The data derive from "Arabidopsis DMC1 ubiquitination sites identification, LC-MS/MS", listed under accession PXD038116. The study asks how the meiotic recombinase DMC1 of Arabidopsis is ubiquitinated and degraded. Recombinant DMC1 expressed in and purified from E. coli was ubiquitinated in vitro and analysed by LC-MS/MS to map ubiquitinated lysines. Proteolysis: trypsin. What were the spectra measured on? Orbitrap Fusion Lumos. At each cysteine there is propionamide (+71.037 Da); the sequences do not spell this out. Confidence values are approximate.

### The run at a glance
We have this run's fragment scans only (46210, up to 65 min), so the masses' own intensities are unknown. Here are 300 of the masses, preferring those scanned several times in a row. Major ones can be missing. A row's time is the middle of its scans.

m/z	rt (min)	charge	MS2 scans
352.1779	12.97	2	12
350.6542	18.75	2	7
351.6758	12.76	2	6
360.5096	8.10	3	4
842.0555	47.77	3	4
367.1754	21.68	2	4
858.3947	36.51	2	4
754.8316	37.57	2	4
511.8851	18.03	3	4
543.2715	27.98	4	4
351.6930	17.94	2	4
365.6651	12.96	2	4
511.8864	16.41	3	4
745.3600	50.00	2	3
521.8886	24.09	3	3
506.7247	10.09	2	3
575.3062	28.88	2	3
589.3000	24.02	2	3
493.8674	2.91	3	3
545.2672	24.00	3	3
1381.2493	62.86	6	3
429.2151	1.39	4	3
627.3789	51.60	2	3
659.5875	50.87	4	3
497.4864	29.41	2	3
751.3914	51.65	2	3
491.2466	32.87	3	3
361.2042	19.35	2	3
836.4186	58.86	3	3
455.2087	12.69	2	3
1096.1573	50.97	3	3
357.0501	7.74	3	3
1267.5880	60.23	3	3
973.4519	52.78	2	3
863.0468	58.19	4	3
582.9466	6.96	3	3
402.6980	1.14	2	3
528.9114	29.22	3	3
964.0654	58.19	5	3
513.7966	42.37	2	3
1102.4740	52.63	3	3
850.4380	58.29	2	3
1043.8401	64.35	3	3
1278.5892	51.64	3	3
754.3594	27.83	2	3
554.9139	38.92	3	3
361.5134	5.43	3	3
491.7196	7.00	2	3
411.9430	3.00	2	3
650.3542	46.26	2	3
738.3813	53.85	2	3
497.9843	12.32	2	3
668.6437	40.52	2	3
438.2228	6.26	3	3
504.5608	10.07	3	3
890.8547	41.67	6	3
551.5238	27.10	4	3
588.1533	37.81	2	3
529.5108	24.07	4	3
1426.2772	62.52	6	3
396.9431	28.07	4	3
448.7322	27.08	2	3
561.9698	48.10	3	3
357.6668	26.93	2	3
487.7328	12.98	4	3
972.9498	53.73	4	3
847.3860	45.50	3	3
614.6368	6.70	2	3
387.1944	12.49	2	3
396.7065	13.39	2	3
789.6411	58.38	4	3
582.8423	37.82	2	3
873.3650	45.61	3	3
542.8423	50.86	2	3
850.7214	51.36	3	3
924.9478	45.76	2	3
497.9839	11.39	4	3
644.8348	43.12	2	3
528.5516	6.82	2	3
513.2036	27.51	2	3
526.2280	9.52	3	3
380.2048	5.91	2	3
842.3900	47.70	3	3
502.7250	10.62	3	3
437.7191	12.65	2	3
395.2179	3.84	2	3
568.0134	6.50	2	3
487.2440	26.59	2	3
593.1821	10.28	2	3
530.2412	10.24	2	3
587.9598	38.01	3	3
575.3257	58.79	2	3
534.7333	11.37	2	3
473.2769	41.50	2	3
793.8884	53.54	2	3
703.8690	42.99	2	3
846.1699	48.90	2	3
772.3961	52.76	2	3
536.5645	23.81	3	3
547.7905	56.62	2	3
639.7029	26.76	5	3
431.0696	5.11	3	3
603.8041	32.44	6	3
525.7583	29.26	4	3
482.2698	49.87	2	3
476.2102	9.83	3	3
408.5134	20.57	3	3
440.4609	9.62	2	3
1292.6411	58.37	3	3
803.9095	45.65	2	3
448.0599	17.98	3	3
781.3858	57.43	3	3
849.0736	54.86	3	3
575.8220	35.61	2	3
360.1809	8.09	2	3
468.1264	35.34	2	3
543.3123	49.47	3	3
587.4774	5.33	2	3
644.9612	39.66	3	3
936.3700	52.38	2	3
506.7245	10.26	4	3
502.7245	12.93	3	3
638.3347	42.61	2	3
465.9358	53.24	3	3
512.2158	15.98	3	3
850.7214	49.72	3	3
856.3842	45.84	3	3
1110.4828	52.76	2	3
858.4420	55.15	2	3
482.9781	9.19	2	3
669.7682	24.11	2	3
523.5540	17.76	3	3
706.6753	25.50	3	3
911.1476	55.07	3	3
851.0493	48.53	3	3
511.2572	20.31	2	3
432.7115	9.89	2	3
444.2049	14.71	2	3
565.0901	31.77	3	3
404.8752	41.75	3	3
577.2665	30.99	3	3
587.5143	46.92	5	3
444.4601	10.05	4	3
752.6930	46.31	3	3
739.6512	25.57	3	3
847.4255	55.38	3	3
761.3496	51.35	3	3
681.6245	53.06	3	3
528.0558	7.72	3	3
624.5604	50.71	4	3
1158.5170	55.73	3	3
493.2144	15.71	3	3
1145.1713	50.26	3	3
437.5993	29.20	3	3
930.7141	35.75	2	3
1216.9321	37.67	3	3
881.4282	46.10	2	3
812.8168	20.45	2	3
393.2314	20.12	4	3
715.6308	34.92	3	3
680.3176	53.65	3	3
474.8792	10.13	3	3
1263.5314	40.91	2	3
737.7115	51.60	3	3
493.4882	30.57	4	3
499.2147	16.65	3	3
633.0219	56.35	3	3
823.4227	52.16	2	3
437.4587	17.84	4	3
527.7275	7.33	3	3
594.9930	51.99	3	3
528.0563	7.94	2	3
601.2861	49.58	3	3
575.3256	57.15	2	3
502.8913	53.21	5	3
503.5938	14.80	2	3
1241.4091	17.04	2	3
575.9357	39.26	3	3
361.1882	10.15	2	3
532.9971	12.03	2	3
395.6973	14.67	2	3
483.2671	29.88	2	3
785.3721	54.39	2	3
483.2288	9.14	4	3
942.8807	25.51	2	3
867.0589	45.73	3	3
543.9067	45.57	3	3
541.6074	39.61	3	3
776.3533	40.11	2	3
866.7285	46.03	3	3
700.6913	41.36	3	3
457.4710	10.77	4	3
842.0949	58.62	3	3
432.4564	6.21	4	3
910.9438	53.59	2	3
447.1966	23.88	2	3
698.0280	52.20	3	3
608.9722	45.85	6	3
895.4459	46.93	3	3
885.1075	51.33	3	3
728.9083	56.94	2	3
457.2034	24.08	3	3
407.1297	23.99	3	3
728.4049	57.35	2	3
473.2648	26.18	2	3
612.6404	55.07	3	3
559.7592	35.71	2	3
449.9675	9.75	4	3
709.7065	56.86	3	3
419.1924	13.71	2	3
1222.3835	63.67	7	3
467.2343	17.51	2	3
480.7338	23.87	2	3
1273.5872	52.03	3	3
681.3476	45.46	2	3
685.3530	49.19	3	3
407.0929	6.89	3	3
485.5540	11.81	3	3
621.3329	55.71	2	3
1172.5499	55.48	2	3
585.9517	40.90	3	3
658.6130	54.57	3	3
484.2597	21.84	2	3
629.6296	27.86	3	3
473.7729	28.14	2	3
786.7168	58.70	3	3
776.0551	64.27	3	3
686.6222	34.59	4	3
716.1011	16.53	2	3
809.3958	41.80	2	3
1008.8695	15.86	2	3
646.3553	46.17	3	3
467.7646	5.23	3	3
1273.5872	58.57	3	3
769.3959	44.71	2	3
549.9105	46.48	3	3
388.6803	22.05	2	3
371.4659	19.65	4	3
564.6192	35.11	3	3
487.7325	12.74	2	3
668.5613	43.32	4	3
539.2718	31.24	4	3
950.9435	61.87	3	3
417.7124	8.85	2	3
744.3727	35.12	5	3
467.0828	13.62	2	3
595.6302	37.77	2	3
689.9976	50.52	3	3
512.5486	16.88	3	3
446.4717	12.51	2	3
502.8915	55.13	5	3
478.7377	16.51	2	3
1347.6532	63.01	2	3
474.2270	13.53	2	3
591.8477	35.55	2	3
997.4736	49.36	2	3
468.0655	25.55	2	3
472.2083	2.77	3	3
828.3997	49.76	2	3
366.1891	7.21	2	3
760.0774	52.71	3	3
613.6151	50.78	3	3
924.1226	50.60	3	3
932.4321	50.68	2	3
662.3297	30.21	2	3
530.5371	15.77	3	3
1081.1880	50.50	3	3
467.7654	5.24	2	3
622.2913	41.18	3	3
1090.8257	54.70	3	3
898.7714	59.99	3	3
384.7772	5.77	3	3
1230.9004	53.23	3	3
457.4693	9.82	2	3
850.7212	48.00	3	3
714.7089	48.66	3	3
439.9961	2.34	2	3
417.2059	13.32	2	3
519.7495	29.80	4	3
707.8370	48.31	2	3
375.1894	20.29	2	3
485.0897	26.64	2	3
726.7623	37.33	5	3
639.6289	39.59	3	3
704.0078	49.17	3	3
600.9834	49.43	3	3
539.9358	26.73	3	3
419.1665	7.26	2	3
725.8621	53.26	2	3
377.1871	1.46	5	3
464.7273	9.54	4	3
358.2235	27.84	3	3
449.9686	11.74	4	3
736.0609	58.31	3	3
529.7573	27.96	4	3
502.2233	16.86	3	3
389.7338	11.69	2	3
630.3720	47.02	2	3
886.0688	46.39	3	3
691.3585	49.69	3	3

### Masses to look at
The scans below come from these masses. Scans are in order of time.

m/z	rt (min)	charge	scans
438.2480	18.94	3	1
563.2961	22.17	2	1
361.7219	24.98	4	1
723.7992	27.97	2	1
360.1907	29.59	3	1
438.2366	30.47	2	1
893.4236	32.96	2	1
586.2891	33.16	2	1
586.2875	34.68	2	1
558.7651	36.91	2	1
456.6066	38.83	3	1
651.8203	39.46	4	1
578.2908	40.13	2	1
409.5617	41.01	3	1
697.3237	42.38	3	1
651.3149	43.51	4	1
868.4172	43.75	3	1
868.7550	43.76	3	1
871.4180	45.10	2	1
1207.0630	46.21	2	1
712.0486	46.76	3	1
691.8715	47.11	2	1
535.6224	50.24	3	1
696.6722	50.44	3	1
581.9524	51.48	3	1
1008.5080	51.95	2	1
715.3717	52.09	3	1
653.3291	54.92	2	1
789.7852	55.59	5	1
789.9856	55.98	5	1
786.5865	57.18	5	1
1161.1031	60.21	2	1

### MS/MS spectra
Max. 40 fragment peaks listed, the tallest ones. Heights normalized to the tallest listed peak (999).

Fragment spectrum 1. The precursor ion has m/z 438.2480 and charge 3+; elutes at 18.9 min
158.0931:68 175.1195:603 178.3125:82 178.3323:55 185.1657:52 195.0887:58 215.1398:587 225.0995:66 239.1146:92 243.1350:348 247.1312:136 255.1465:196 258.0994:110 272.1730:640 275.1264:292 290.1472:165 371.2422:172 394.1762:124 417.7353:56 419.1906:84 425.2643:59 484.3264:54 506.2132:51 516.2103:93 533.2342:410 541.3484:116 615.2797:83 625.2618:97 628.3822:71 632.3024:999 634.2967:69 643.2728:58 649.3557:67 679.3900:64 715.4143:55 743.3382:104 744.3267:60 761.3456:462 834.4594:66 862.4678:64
Top hit: THVINVSHHLR
ID confidence: good, 90%
Annotation:
175.1195,y1
239.1146,b2
158.0931,y1-NH3
649.3557,y5
862.4678,y7
425.2643,y3

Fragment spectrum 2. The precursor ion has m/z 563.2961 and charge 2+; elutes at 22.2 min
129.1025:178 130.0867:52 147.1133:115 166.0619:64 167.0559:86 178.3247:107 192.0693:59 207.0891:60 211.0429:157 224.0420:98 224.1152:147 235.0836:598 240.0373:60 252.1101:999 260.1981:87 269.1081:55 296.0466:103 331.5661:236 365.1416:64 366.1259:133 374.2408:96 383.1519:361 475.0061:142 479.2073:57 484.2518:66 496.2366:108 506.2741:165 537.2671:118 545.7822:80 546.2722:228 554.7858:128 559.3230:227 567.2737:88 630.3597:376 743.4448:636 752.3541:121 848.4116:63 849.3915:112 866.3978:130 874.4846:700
Top hit: NHMLAGQNLK
ID confidence: firm, 99%
Annotation:
252.1101,b2
874.4846,y8
743.4448,y7
235.0836,b2-NH3
630.3597,y6
383.1519,b3
559.3230,y5
129.1025,y1-H2O
506.2741,y9^2
224.1152,a2
366.1259,b3-NH3
866.3978,b8
554.7858,prec-NH3^2
752.3541,b7
147.1133,y1
496.2366,b4
374.2408,y3
567.2737,b5
260.1981,y2
365.1416,b3-H2O
479.2073,b4-NH3
269.1081,int. HM
130.0867,y1-NH3

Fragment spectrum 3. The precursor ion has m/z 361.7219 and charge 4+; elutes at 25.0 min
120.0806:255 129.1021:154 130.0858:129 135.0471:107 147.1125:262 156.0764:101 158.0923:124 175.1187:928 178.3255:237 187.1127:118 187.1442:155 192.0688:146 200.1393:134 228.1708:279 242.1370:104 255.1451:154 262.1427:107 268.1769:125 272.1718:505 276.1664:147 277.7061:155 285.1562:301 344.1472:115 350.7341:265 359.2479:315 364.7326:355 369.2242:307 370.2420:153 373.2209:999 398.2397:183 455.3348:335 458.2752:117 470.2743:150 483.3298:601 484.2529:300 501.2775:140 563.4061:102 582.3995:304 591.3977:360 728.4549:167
Top hit: KRPLLHVETPPR with an M+1 precursor
ID confidence: good, 90%
Annotation:
175.1187,y1
272.1718,y2
591.3977,b5-NH3
364.7326,b6-NH3^2
369.2242,y3
728.4549,b6-NH3
255.1451,y2-NH3
470.2743,y4
268.1769,b2-NH3
158.0923,y1-NH3

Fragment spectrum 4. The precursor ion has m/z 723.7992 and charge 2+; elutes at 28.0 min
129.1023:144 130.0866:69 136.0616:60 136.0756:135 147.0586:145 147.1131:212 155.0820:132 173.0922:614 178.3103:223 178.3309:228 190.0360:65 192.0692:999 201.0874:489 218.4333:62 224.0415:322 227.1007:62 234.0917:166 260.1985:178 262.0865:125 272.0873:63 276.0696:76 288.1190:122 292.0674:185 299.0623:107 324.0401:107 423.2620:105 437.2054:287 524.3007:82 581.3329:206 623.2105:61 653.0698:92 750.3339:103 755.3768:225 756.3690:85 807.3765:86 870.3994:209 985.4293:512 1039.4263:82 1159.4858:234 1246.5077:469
Top hit: AESCDDCGTYLK
ID confidence: firm, 99%
Annotation:
173.0922,a2
985.4293,y8
201.0874,b2
1246.5077,y10
1159.4858,y9
755.3768,y6
147.1131,y1
870.3994,y7
581.3329,y5
260.1985,y2
234.0917,int. SC-CO
129.1023,y1-H2O
136.0756,imm. Y
262.0865,int. SC
288.1190,b3
423.2620,y3
524.3007,y4
130.0866,y1-NH3

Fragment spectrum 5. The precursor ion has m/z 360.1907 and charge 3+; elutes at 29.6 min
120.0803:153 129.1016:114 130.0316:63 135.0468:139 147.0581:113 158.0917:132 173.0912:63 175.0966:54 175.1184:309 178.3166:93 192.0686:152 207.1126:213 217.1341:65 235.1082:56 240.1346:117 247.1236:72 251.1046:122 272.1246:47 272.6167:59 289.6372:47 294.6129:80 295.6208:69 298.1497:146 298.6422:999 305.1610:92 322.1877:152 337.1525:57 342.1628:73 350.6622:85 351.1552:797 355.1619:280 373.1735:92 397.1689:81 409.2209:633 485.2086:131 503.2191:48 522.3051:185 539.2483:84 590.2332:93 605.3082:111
Top hit: EKDPSLSFR
ID confidence: firm, 99%
Annotation:
409.2209,y3
175.1184,y1
355.1619,b3-H2O
522.3051,y4
120.0803,imm. F
322.1877,y2
158.0917,y1-NH3
240.1346,b2-H2O
373.1735,b3
305.1610,y2-NH3
539.2483,b5-H2O

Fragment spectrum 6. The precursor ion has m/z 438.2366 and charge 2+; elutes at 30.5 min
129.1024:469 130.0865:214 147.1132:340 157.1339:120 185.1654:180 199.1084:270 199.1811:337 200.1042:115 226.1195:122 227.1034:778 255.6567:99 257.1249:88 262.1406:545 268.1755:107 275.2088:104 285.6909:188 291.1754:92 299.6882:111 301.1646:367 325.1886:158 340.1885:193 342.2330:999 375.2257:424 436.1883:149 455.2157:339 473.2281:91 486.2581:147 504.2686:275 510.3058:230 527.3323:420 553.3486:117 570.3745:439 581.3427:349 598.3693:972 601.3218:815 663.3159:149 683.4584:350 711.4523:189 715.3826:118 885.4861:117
Top hit: VLNLCDK
ID confidence: good, 90%
Annotation:
262.1406,y2
129.1024,y1-H2O
147.1132,y1
130.0865,y1-NH3
185.1654,a2
663.3159,y5
436.1883,y3
Probably mixed in: KRIEAIPQIDK [z=3] - y3 375.2257, b4 527.3323, b5 598.3693, b6 711.4523

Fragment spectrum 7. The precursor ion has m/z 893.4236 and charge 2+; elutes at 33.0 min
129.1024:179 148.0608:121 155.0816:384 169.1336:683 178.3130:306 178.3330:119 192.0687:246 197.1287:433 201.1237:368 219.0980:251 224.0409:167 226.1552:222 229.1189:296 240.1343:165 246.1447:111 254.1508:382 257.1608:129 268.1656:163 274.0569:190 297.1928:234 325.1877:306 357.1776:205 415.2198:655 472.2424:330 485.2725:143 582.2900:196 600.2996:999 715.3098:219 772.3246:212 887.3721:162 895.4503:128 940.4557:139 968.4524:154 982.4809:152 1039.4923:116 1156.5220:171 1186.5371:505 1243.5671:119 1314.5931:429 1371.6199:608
Top hit: none found

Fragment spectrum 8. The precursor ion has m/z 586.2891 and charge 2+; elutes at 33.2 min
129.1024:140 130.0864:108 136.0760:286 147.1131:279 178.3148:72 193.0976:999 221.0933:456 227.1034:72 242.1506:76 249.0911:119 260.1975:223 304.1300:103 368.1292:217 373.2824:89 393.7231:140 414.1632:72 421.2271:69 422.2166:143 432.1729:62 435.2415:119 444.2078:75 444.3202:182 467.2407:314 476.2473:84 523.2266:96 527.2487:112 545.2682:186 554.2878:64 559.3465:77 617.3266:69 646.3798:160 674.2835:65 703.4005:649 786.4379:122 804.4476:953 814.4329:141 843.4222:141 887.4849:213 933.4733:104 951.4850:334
Top hit: GYM[Oxidation]TGSDALIK
ID confidence: firm, 99%
Annotation:
193.0976,a2
804.4476,y8
703.4005,y7
221.0933,b2
951.4850,y9
467.2407,y9-H2O^2
136.0760,imm. Y
147.1131,y1
260.1975,y2
368.1292,b3
887.4849,y9-CH4SO
444.3202,y4
646.3798,y6
129.1024,y1-H2O
393.7231,y8-H2O^2
786.4379,y8-H2O
249.0911,int. M[Oxidation]T
130.0864,y1-NH3
933.4733,y9-H2O
304.1300,b3-CH4SO
373.2824,y3
476.2473,y9^2
559.3465,y5
554.2878,prec-CH4SO^2

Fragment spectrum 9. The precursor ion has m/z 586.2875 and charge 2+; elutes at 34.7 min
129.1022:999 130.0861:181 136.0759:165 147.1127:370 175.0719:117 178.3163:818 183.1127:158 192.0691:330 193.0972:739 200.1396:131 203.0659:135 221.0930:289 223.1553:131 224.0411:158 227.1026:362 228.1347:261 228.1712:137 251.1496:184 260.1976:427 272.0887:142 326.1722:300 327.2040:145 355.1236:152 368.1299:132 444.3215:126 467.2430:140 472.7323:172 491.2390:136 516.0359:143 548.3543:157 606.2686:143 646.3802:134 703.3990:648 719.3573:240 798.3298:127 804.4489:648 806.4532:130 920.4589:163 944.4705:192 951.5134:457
Same precursor as scan 8, but 2 min later. The peaks in common include scan 8's b2, b3, y1, y2, y4, y6, y7 and y8.
Top hit: GYM[Oxidation]TGSDALIK
ID confidence: firm, 99%
Annotation:
129.1022,y1-H2O
193.0972,a2
804.4489,y8
703.3990,y7
260.1976,y2
147.1127,y1
221.0930,b2
130.0861,y1-NH3
136.0759,imm. Y
467.2430,y9-H2O^2
646.3802,y6
368.1299,b3
444.3215,y4

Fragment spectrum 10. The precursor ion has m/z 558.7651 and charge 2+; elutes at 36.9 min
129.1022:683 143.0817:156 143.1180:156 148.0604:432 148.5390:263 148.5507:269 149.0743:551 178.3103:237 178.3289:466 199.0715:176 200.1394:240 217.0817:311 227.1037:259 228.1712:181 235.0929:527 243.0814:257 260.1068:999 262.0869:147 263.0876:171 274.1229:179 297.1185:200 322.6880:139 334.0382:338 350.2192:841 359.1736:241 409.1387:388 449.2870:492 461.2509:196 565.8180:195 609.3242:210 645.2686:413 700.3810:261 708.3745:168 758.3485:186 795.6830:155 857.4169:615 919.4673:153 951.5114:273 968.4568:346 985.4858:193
Top hit: MQVLHVCSE
ID confidence: firm, 99%
Annotation:
260.1068,b2
350.2192,int. VLH
857.4169,y7
235.0929,y2
449.2870,int. VLHV
148.0604,y1
645.2686,y5
409.1387,y3
968.4568,y8-NH3
217.0817,y2-H2O
243.0814,b2-NH3
359.1736,b3
609.3242,b5
985.4858,y8
758.3485,y6
274.1229,int. VC
262.0869,int. CS

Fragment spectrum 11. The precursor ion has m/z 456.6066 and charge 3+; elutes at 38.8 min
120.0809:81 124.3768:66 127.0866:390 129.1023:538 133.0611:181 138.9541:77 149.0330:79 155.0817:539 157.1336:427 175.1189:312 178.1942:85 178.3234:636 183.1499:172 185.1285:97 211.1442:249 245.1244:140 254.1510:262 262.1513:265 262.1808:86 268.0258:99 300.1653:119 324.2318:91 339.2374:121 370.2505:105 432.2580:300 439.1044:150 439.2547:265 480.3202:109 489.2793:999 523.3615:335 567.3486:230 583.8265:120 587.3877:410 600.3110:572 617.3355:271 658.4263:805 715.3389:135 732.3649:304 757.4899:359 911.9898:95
Top hit: ALKPLIDQGGLSR
ID confidence: firm, 99%
Annotation:
489.2793,y5
600.3110,y6-NH3
157.1336,a2
523.3615,b5
175.1189,y1
732.3649,y7
432.2580,y4
617.3355,y6
262.1513,y2
439.2547,int. PLID
211.1442,int. PL
183.1499,int. PL-CO
245.1244,y2-NH3
715.3389,y7-NH3
339.2374,int. LKP
583.8265,y11-NH3^2
300.1653,y6-H2O^2
185.1285,b2
262.1808,b5^2

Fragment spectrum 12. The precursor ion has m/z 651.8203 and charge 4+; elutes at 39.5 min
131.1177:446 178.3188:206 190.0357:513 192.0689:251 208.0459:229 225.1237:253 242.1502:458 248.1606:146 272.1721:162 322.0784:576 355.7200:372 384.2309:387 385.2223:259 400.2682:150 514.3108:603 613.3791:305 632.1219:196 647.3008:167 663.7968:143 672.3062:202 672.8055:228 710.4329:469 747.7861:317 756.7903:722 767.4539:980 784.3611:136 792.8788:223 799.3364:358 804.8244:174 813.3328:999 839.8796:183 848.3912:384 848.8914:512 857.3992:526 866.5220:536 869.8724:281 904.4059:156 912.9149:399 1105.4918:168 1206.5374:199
Top hit: CSDKYFDEDHSNLIVGPVNKPR
ID confidence: good, 90%
Annotation:
813.3328,b13^2
767.4539,y7
756.7903,b12^2
514.3108,y4
866.5220,y8
710.4329,y6
384.2309,y7^2
355.7200,y6^2
747.7861,b12-H2O^2
613.3791,y5
869.8724,b14^2
804.8244,b13-NH3^2
272.1721,y2
400.2682,y3

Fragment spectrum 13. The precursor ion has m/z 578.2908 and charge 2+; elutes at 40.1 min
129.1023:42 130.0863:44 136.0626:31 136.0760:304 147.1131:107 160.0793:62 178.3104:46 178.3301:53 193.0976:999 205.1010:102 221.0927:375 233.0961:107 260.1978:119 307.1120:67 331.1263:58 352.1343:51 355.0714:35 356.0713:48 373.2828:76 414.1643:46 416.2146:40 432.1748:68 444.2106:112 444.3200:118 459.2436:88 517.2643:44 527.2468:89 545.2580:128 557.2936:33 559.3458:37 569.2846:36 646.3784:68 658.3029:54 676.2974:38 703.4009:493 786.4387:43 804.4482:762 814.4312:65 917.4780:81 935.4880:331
Against scan 9, the neutral mass is about 15.99 Da lighter. The peaks in common include scan 9's b2, y1, y2, y4, y6, y7 and y8. Shifted by that mass: scan 9's b3 to 352.1343.
Top hit: GYMTGSDALIK
ID confidence: firm, 99%
Annotation:
193.0976,a2
804.4482,y8
703.4009,y7
221.0927,b2
935.4880,y9
136.0760,imm. Y
260.1978,y2
444.3200,y4
233.0961,int. MT
147.1131,y1
205.1010,int. MT-CO
459.2436,y9-H2O^2
917.4780,y9-H2O
373.2828,y3
646.3784,y6
331.1263,int. GSDA
352.1343,b3
130.0863,y1-NH3
786.4387,y8-H2O
129.1023,y1-H2O
559.3458,y5
569.2846,prec-H2O^2

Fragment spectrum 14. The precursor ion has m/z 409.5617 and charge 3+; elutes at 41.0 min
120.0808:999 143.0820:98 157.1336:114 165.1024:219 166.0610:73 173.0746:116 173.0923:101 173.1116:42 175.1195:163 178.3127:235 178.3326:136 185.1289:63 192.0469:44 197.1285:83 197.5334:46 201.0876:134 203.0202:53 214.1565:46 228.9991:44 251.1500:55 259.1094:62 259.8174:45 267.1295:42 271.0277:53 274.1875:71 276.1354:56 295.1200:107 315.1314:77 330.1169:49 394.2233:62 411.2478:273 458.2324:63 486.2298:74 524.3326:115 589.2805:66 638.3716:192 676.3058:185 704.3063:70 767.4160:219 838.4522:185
Top hit: FQLAENIHVR
ID confidence: firm, 99%
Annotation:
120.0808,imm. F
411.2478,y3
767.4160,y6
638.3716,y5
838.4522,y7
175.1195,y1
201.0876,int. AE
524.3326,y4
157.1336,int. LA-CO
173.0923,int. AE-CO
315.1314,int. AEN
274.1875,y2
185.1289,int. LA
394.2233,y3-NH3
259.1094,b2-NH3
276.1354,b2
251.1500,int. IH

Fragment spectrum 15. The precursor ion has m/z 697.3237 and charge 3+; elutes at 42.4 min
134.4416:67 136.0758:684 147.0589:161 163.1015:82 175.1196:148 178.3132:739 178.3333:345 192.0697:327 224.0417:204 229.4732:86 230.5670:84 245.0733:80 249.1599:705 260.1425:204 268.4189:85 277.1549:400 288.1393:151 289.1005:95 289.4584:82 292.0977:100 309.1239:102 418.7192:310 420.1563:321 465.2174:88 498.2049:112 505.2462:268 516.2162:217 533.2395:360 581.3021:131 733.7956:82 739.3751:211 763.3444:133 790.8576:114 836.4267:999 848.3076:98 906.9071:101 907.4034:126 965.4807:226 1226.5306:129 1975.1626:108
Top hit: YLLCNADEMEPGTYKDR with an M+1 precursor
ID confidence: good, 90%
Annotation:
836.4267,y7
249.1599,a2
136.0758,imm. Y
277.1549,b2
418.7192,y7^2
965.4807,y8
739.3751,y6
260.1425,int. LC-CO
288.1393,int. LC
175.1196,y1
763.3444,y13^2
581.3021,y4
907.4034,y15^2 M+1
906.9071,y15^2

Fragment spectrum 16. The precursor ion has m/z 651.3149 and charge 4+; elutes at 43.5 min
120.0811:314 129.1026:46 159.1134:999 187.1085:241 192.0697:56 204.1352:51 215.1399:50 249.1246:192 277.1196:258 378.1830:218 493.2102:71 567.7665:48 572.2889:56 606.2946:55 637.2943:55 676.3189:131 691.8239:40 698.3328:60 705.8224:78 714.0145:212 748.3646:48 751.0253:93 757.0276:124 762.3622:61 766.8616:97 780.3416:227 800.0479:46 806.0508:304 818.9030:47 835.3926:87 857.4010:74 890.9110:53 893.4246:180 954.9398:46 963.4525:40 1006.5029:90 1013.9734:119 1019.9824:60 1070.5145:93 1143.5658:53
Top hit: SVFELTQQHHHDHLICLDCGK
ID confidence: firm, 99%
Annotation:
159.1134,a2
120.0811,imm. F
806.0508,y19^3
277.1196,int. FE
187.1085,b2
780.3416,y6
378.1830,y3
714.0145,y17^3
249.1246,int. FE-CO
893.4246,y7
676.3189,y16^3
757.0276,y18^3
1013.9734,y16^2
766.8616,y12^2
1006.5029,y8
835.3926,y13^2
493.2102,y4
698.3328,y11^2
572.2889,y9^2
606.2946,y5
890.9110,y14-NH3^2
1143.5658,y9
204.1352,y2
215.1399,int. LT
129.1026,y1-H2O
954.9398,y15-NH3^2
963.4525,y15^2

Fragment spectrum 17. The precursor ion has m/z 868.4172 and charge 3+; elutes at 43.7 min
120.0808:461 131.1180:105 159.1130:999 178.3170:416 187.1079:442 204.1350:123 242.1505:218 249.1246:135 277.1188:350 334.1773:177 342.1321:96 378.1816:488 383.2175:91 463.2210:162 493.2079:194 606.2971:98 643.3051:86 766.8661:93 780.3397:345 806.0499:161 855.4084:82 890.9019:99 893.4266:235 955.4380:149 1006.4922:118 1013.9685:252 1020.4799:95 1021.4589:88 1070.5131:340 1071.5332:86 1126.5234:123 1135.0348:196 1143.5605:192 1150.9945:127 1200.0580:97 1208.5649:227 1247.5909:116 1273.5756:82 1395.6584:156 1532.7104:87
Top hit: SVFELTQQHHHDHLICLDCGK with an M+1 precursor
ID confidence: firm, 99%
Annotation:
159.1130,a2
378.1816,y3
120.0808,imm. F
187.1079,b2
277.1188,int. FE
780.3397,y6
1070.5131,b9
1013.9685,y16^2
893.4266,y7
1208.5649,y19^2
1135.0348,y18^2
493.2079,y4
1143.5605,y9
334.1773,b3
463.2210,b4
806.0499,y19^3
1395.6584,y11
249.1246,int. FE-CO
204.1350,y2
1126.5234,y9-NH3
1006.4922,y8
890.9019,y14-NH3^2
606.2971,y5
1200.0580,b19^2
766.8661,y12^2
1532.7104,y12
855.4084,b14^2

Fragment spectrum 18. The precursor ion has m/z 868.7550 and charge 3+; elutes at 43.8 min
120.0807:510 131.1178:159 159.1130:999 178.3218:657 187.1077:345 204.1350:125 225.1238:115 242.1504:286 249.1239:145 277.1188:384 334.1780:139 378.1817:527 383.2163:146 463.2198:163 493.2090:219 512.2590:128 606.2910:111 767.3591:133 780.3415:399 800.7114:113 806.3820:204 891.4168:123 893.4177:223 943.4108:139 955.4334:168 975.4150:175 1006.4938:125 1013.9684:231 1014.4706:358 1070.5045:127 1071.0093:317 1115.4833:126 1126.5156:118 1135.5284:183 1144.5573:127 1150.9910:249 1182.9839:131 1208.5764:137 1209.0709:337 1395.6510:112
Top hit: SVFELTQQHHHDHLICLDCGK with an M+2 precursor
ID confidence: good, 95%
Annotation:
159.1130,a2
378.1817,y3
120.0807,imm. F
780.3415,y6
277.1188,int. FE
1014.4706,y16^2 M+1
187.1077,b2
1209.0709,y19^2 M+1
1071.0093,y17^2 M+1
1013.9684,y16^2
893.4177,y7
493.2090,y4
463.2198,b4
249.1239,int. FE-CO
334.1780,b3
1208.5764,y19^2
1070.5045,y17^2
204.1350,y2
1006.4938,y8
1126.5156,y18-NH3^2
1395.6510,y11
606.2910,y5

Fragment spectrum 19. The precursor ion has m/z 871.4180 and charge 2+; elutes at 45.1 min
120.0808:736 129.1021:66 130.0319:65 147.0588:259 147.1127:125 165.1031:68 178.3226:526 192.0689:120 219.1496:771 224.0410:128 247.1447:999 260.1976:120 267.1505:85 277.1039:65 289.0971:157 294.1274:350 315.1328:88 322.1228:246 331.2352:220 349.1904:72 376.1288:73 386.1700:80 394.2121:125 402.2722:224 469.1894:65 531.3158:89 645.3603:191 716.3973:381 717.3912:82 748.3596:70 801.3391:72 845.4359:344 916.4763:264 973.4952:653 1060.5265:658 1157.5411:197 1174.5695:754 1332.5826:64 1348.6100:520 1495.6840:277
Top hit: VFFCNSGAEANEAALK
ID confidence: firm, 99%
Annotation:
247.1447,b2
219.1496,a2
1174.5695,y12
120.0808,imm. F
1060.5265,y11
973.4952,y10
1348.6100,y13
716.3973,y7
294.1274,int. FC-CO
845.4359,y8
1495.6840,y14
916.4763,y9
322.1228,int. FC
402.2722,y4
331.2352,y3
1157.5411,y12-NH3
645.3603,y6
289.0971,int. CN
147.1127,y1
394.2121,b3
260.1976,y2
531.3158,y5
315.1328,int. EAN
386.1700,int. AEAN
376.1288,int. CNS
748.3596,y14^2
129.1021,y1-H2O
469.1894,int. FFC

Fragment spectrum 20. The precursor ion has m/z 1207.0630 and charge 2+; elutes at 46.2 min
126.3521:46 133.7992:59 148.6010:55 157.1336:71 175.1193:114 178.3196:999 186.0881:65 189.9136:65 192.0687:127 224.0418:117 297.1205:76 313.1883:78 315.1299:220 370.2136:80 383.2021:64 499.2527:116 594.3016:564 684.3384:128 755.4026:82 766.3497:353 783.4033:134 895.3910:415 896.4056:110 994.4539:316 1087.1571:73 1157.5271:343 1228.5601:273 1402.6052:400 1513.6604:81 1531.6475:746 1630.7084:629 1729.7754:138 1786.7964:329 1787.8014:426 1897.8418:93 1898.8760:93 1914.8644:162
Top hit: ALQGEQGVVECAYVEGDGQYAR
ID confidence: firm, 99%
Annotation:
1531.6475,y13
1630.7084,y14
594.3016,y5
1787.8014,y16 M+1
895.3910,y8
1402.6052,y12
766.3497,y7
1157.5271,y10
1786.7964,y16
994.4539,y9
1228.5601,y11
315.1299,int. QGE
1914.8644,y17
1729.7754,y15
783.4033,b8
684.3384,b7
499.2527,b5
175.1193,y1
1897.8418,y17-NH3
755.4026,a8
1513.6604,y13-H2O
370.2136,b4
313.1883,b3
297.1205,int. QGE-H2O
157.1336,a2
186.0881,int. QG

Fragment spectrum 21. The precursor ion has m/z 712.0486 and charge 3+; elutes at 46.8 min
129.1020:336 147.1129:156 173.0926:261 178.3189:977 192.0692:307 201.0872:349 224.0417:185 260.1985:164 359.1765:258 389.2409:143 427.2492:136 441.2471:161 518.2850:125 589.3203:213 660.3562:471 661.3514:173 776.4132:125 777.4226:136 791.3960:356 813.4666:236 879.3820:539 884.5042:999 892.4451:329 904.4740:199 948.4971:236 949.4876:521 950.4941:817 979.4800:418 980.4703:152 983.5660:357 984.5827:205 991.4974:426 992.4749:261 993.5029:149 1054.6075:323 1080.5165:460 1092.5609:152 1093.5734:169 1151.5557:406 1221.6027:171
Top hit: KIIVACGGAVATSTMAAEEIK
ID confidence: firm, 99%
Annotation:
884.5042,b9
660.3562,y6
1080.5165,y10
979.4800,y9
1151.5557,y11
983.5660,b10
791.3960,y7
201.0872,int. AE
129.1020,y1-H2O
892.4451,y8
1054.6075,b11
173.0926,int. AT
813.4666,b8
589.3203,y5
260.1985,y2
147.1129,y1
389.2409,y3
518.2850,y4

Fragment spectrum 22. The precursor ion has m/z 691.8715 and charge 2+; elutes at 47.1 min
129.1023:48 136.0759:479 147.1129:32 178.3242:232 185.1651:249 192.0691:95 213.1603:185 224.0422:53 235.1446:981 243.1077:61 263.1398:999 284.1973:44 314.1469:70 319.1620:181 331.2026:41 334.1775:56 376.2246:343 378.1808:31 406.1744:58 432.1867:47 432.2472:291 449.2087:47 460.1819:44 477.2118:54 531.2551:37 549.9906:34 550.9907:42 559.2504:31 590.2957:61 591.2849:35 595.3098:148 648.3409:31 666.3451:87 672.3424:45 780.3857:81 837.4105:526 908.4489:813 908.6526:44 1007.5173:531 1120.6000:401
Top hit: YVIVAGNAYLGDK
ID confidence: firm, 99%
Annotation:
263.1398,b2
235.1446,a2
908.4489,y9
1007.5173,y10
837.4105,y8
136.0759,imm. Y
1120.6000,y11
376.2246,b3
432.2472,y4
185.1651,int. VI-CO
213.1603,int. VI
319.1620,y3
595.3098,y5
666.3451,y6
780.3857,y7
314.1469,int. AGNA
243.1077,int. AGN
406.1744,int. GNAY
334.1775,int. YLG
129.1023,y1-H2O
284.1973,int. IVA
147.1129,y1
648.3409,y6-H2O

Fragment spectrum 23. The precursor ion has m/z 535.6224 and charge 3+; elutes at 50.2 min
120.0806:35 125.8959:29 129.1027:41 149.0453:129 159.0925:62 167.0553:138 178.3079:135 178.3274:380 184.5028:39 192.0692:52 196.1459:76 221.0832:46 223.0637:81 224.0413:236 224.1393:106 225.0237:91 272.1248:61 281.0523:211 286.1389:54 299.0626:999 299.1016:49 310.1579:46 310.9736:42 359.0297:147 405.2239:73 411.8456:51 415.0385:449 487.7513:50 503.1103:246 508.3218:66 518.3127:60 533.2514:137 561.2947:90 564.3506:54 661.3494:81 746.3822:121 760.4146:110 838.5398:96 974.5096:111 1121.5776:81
Top hit: IGDVVFDVVKPCSR
ID confidence: firm, 99%
Annotation:
533.2514,y4
746.3822,b7
974.5096,y8
760.4146,y6
561.2947,y9^2
661.3494,y5
1121.5776,y9
286.1389,b3
487.7513,y8^2
120.0806,imm. F

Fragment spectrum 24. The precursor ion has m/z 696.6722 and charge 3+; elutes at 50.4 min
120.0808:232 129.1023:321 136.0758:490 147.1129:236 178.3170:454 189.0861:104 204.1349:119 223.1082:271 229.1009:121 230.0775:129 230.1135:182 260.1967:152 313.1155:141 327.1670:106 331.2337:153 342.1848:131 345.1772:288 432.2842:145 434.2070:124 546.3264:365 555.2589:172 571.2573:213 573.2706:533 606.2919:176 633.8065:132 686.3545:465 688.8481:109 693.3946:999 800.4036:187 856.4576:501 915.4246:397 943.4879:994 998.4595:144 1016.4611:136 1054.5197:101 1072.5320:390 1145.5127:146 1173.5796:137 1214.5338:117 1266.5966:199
Top hit: KSEPMLNDTESYFNTAIK
ID confidence: firm, 99%
Annotation:
693.3946,y6
943.4879,y8
573.2706,b5
856.4576,y7
136.0758,imm. Y
686.3545,b6
915.4246,b8
1072.5320,y9
546.3264,y5
129.1023,y1-H2O
345.1772,b3
147.1129,y1
120.0808,imm. F
571.2573,int. PMLND
800.4036,b7
555.2589,b5-H2O
331.2337,y3
260.1967,y2
1145.5127,b10
432.2842,y4
998.4595,b9-H2O
1173.5796,y10
342.1848,int. PML
230.0775,int. ND
434.2070,int. FNTA
229.1009,int. PM
1214.5338,b11-H2O
327.1670,b3-H2O
1054.5197,y9-H2O

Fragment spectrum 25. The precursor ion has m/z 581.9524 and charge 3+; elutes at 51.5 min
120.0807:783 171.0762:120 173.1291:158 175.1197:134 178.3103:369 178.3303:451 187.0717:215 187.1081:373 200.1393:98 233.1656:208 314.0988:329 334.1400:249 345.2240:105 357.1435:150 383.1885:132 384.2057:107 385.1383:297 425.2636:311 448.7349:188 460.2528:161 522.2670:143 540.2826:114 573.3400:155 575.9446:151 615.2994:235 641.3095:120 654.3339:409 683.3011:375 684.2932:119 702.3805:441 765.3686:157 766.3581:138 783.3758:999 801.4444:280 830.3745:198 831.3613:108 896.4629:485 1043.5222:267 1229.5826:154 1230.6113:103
Top hit: QSDALGEFIENDHLR
ID confidence: firm, 99%
Annotation:
783.3758,y6
120.0807,imm. F
896.4629,y7
654.3339,y5
683.3011,b7-H2O
314.0988,b3-NH3
425.2636,y3
385.1383,b4-NH3
1043.5222,y8
334.1400,int. GEF
615.2994,y10^2
187.0717,int. DA
830.3745,b8-H2O
448.7349,y7^2
765.3686,y6-H2O
1229.5826,y10
575.9446,prec-H2O^3
522.2670,y8^2
766.3581,y6-NH3
175.1197,y1
383.1885,y6-H2O^2
684.2932,b7-NH3
540.2826,y4
831.3613,b8-NH3

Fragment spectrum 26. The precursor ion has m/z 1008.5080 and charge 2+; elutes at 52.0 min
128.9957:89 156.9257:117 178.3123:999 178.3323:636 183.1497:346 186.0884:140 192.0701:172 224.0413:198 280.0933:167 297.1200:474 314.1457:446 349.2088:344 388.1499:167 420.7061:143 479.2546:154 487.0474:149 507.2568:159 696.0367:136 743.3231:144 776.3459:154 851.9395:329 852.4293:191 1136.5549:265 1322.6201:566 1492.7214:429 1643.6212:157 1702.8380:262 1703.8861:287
Top hit: QGQPIGLGEASNDTWITTK
ID confidence: good, 90%
Annotation:
1322.6201,y12
297.1200,b3-NH3
314.1457,b3
1492.7214,y14
349.2088,y3
851.9395,y16^2
1136.5549,y10
1702.8380,y16
507.2568,b5-NH3
186.0884,b2

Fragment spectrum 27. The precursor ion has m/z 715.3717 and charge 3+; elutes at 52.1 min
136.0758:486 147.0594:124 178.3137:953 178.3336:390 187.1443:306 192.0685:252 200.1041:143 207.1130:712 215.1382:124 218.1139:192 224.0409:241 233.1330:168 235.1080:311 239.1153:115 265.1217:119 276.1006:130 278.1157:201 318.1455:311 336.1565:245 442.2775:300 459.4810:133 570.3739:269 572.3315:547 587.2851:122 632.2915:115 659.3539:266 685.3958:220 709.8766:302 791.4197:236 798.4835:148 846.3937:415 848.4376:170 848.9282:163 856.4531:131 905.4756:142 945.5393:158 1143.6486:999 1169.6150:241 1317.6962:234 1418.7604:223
Top hit: AYTLNYTCPTFIDKPGIR
ID confidence: firm, 99%
Annotation:
1143.6486,y10
207.1130,a2
572.3315,y10^2
136.0758,imm. Y
318.1455,b3-H2O
235.1080,b2
187.1443,int. TL-CO
709.8766,y12^2
442.2775,y4
570.3739,y5
659.3539,y11^2
336.1565,b3
791.4197,y13^2
1317.6962,y11
1418.7604,y12
685.3958,y6
278.1157,int. NY
848.4376,y14^2
798.4835,y7
276.1006,int. TC
215.1382,int. TL

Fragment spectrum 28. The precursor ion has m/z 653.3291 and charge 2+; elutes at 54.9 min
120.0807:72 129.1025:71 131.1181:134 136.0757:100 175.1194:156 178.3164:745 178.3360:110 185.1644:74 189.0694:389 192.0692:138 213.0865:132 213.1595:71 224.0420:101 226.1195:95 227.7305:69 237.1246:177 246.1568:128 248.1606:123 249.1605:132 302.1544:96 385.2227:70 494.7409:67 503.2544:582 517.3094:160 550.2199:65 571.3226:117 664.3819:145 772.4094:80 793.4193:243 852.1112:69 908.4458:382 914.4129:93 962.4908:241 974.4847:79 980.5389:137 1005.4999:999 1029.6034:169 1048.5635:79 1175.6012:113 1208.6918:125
Top hit: unassigned

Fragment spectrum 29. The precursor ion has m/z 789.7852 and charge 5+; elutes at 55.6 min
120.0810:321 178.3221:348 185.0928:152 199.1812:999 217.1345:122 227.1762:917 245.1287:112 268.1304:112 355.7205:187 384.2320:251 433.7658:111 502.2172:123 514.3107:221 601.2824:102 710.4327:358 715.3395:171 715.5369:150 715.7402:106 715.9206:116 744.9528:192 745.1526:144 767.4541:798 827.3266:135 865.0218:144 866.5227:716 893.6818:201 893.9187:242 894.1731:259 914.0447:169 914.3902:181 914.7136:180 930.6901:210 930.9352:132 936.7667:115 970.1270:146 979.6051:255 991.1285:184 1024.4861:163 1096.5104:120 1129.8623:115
Relative to scan 12, this peptide measures about 1340.64 Da heavier. Recurring here: that scan's y4, y6, y6^2, y7, y7^2 and y8.
Top hit: IIFPSTSEVYGM[Oxidation]CSDKYFDEDHSNLIVGPVNKPR
ID confidence: good, 90%
Annotation:
199.1812,a2
227.1762,b2
767.4541,y7
866.5227,y8
710.4327,y6
120.0810,imm. F
979.6051,y9
384.2320,y7^2
514.3107,y4
355.7205,y6^2
991.1285,y25^3
185.0928,int. PS
502.2172,int. PSTSE
217.1345,int. FP-CO
715.9206,y13^2
1129.8623,y29^3
245.1287,int. FP
433.7658,y8^2
601.2824,int. PSTSEV

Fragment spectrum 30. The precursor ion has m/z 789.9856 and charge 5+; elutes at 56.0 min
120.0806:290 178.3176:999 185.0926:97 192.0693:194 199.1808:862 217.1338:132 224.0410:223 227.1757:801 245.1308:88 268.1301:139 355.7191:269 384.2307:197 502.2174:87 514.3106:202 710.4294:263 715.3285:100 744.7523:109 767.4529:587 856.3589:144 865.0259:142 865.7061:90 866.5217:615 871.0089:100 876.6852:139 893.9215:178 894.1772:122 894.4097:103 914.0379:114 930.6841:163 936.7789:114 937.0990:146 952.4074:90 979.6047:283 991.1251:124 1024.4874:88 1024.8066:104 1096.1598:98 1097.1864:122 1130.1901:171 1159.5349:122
Top hit: IIFPSTSEVYGM[Oxidation]CSDKYFDEDHSNLIVGPVNKPR with an M+1 precursor
ID confidence: good, 85%
Annotation:
199.1808,a2
227.1757,b2
866.5217,y8
767.4529,y7
120.0806,imm. F
979.6047,y9
355.7191,y6^2
710.4294,y6
514.3106,y4
384.2307,y7^2
217.1338,int. FP-CO
991.1251,y25^3
936.7789,y24^3
185.0926,int. PS
245.1308,int. FP
502.2174,int. PSTSE

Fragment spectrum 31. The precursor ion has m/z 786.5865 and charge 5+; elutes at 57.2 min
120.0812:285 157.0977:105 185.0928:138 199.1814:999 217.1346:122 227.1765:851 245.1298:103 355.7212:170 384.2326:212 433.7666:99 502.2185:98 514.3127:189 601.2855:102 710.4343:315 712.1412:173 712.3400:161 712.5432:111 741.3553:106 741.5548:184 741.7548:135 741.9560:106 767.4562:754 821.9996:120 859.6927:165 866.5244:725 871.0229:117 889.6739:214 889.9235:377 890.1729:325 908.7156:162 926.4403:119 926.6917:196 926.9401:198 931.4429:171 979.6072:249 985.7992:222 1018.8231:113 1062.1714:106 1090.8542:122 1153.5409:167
Against scan 29, this peptide measures about 15.99 Da lighter. Recurring here: scan 29's y4, y6, y6^2, y7, y7^2, y8, y8^2 and y9. Shifted by that mass, divided by the ion's charge: that scan's y25^3 to 985.7992.
Top hit: IIFPSTSEVYGMCSDKYFDEDHSNLIVGPVNKPR
ID confidence: good, 90%
Annotation:
199.1814,a2
227.1765,b2
767.4562,y7
866.5244,y8
710.4343,y6
120.0812,imm. F
979.6072,y9
985.7992,y25^3
384.2326,y7^2
514.3127,y4
741.5548,y32^5 M+1
931.4429,y24^3
355.7212,y6^2
1153.5409,y30^3
185.0928,int. PS
741.7548,y32^5 M+2
1090.8542,y28^3
217.1346,int. FP-CO
1018.8231,y26^3
741.9560,y32^5 M+3
741.3553,y32^5
157.0977,int. VG
245.1298,int. FP
601.2855,int. PSTSEV
433.7666,y8^2
502.2185,int. PSTSE

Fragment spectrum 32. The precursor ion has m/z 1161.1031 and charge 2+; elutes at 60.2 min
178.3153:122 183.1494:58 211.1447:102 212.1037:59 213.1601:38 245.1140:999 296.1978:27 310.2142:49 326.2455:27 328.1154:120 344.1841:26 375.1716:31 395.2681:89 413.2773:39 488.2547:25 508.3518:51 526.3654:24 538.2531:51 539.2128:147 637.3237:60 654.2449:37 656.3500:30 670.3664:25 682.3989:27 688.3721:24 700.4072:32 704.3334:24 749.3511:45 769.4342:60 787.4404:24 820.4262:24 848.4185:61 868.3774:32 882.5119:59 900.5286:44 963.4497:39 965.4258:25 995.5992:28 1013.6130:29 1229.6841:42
Top hit: VLLSICSLLTDPNPDDPLVPE
ID confidence: firm, 99%
Annotation:
245.1140,y2
539.2128,int. PNPDD
328.1154,int. PDD
211.1447,int. PL
395.2681,b4-H2O
769.4342,b7-H2O
637.3237,int. PDDPLV
882.5119,b8-H2O
212.1037,int. PN
183.1494,int. PL-CO
508.3518,b5-H2O
538.2531,int. PDDPL
310.2142,int. PLV
900.5286,b8
1229.6841,b11
413.2773,b4
213.1601,b2
700.4072,b6
375.1716,int. SIC
1013.6130,b9
995.5992,b9-H2O
326.2455,b3
682.3989,b6-H2O
344.1841,y3
488.2547,int. LSIC
787.4404,b7
526.3654,b5

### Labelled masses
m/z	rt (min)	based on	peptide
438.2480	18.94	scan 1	THVINVSHHLR
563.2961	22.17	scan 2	NHMLAGQNLK
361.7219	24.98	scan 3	KRPLLHVETPPR with an M+1 precursor
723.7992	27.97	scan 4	AESCDDCGTYLK
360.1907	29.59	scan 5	EKDPSLSFR
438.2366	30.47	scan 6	VLNLCDK
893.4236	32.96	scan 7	unknown
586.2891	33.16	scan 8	GYM[Oxidation]TGSDALIK
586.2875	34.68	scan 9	GYM[Oxidation]TGSDALIK
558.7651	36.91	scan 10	MQVLHVCSE
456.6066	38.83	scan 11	ALKPLIDQGGLSR
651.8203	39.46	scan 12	CSDKYFDEDHSNLIVGPVNKPR
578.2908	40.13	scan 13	GYMTGSDALIK
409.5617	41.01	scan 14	FQLAENIHVR
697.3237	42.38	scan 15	YLLCNADEMEPGTYKDR with an M+1 precursor
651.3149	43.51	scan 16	SVFELTQQHHHDHLICLDCGK
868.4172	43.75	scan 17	SVFELTQQHHHDHLICLDCGK with an M+1 precursor
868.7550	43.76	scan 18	SVFELTQQHHHDHLICLDCGK with an M+2 precursor
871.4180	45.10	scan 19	VFFCNSGAEANEAALK
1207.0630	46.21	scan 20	ALQGEQGVVECAYVEGDGQYAR
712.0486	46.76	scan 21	KIIVACGGAVATSTMAAEEIK
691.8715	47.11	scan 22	YVIVAGNAYLGDK
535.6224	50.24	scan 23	IGDVVFDVVKPCSR
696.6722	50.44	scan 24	KSEPMLNDTESYFNTAIK
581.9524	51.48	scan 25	QSDALGEFIENDHLR
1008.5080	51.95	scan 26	QGQPIGLGEASNDTWITTK
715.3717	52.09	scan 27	AYTLNYTCPTFIDKPGIR
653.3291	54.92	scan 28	unknown
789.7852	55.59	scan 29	IIFPSTSEVYGM[Oxidation]CSDKYFDEDHSNLIVGPVNKPR
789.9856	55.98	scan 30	IIFPSTSEVYGM[Oxidation]CSDKYFDEDHSNLIVGPVNKPR with an M+1 precursor
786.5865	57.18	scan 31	IIFPSTSEVYGMCSDKYFDEDHSNLIVGPVNKPR
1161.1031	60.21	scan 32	VLLSICSLLTDPNPDDPLVPE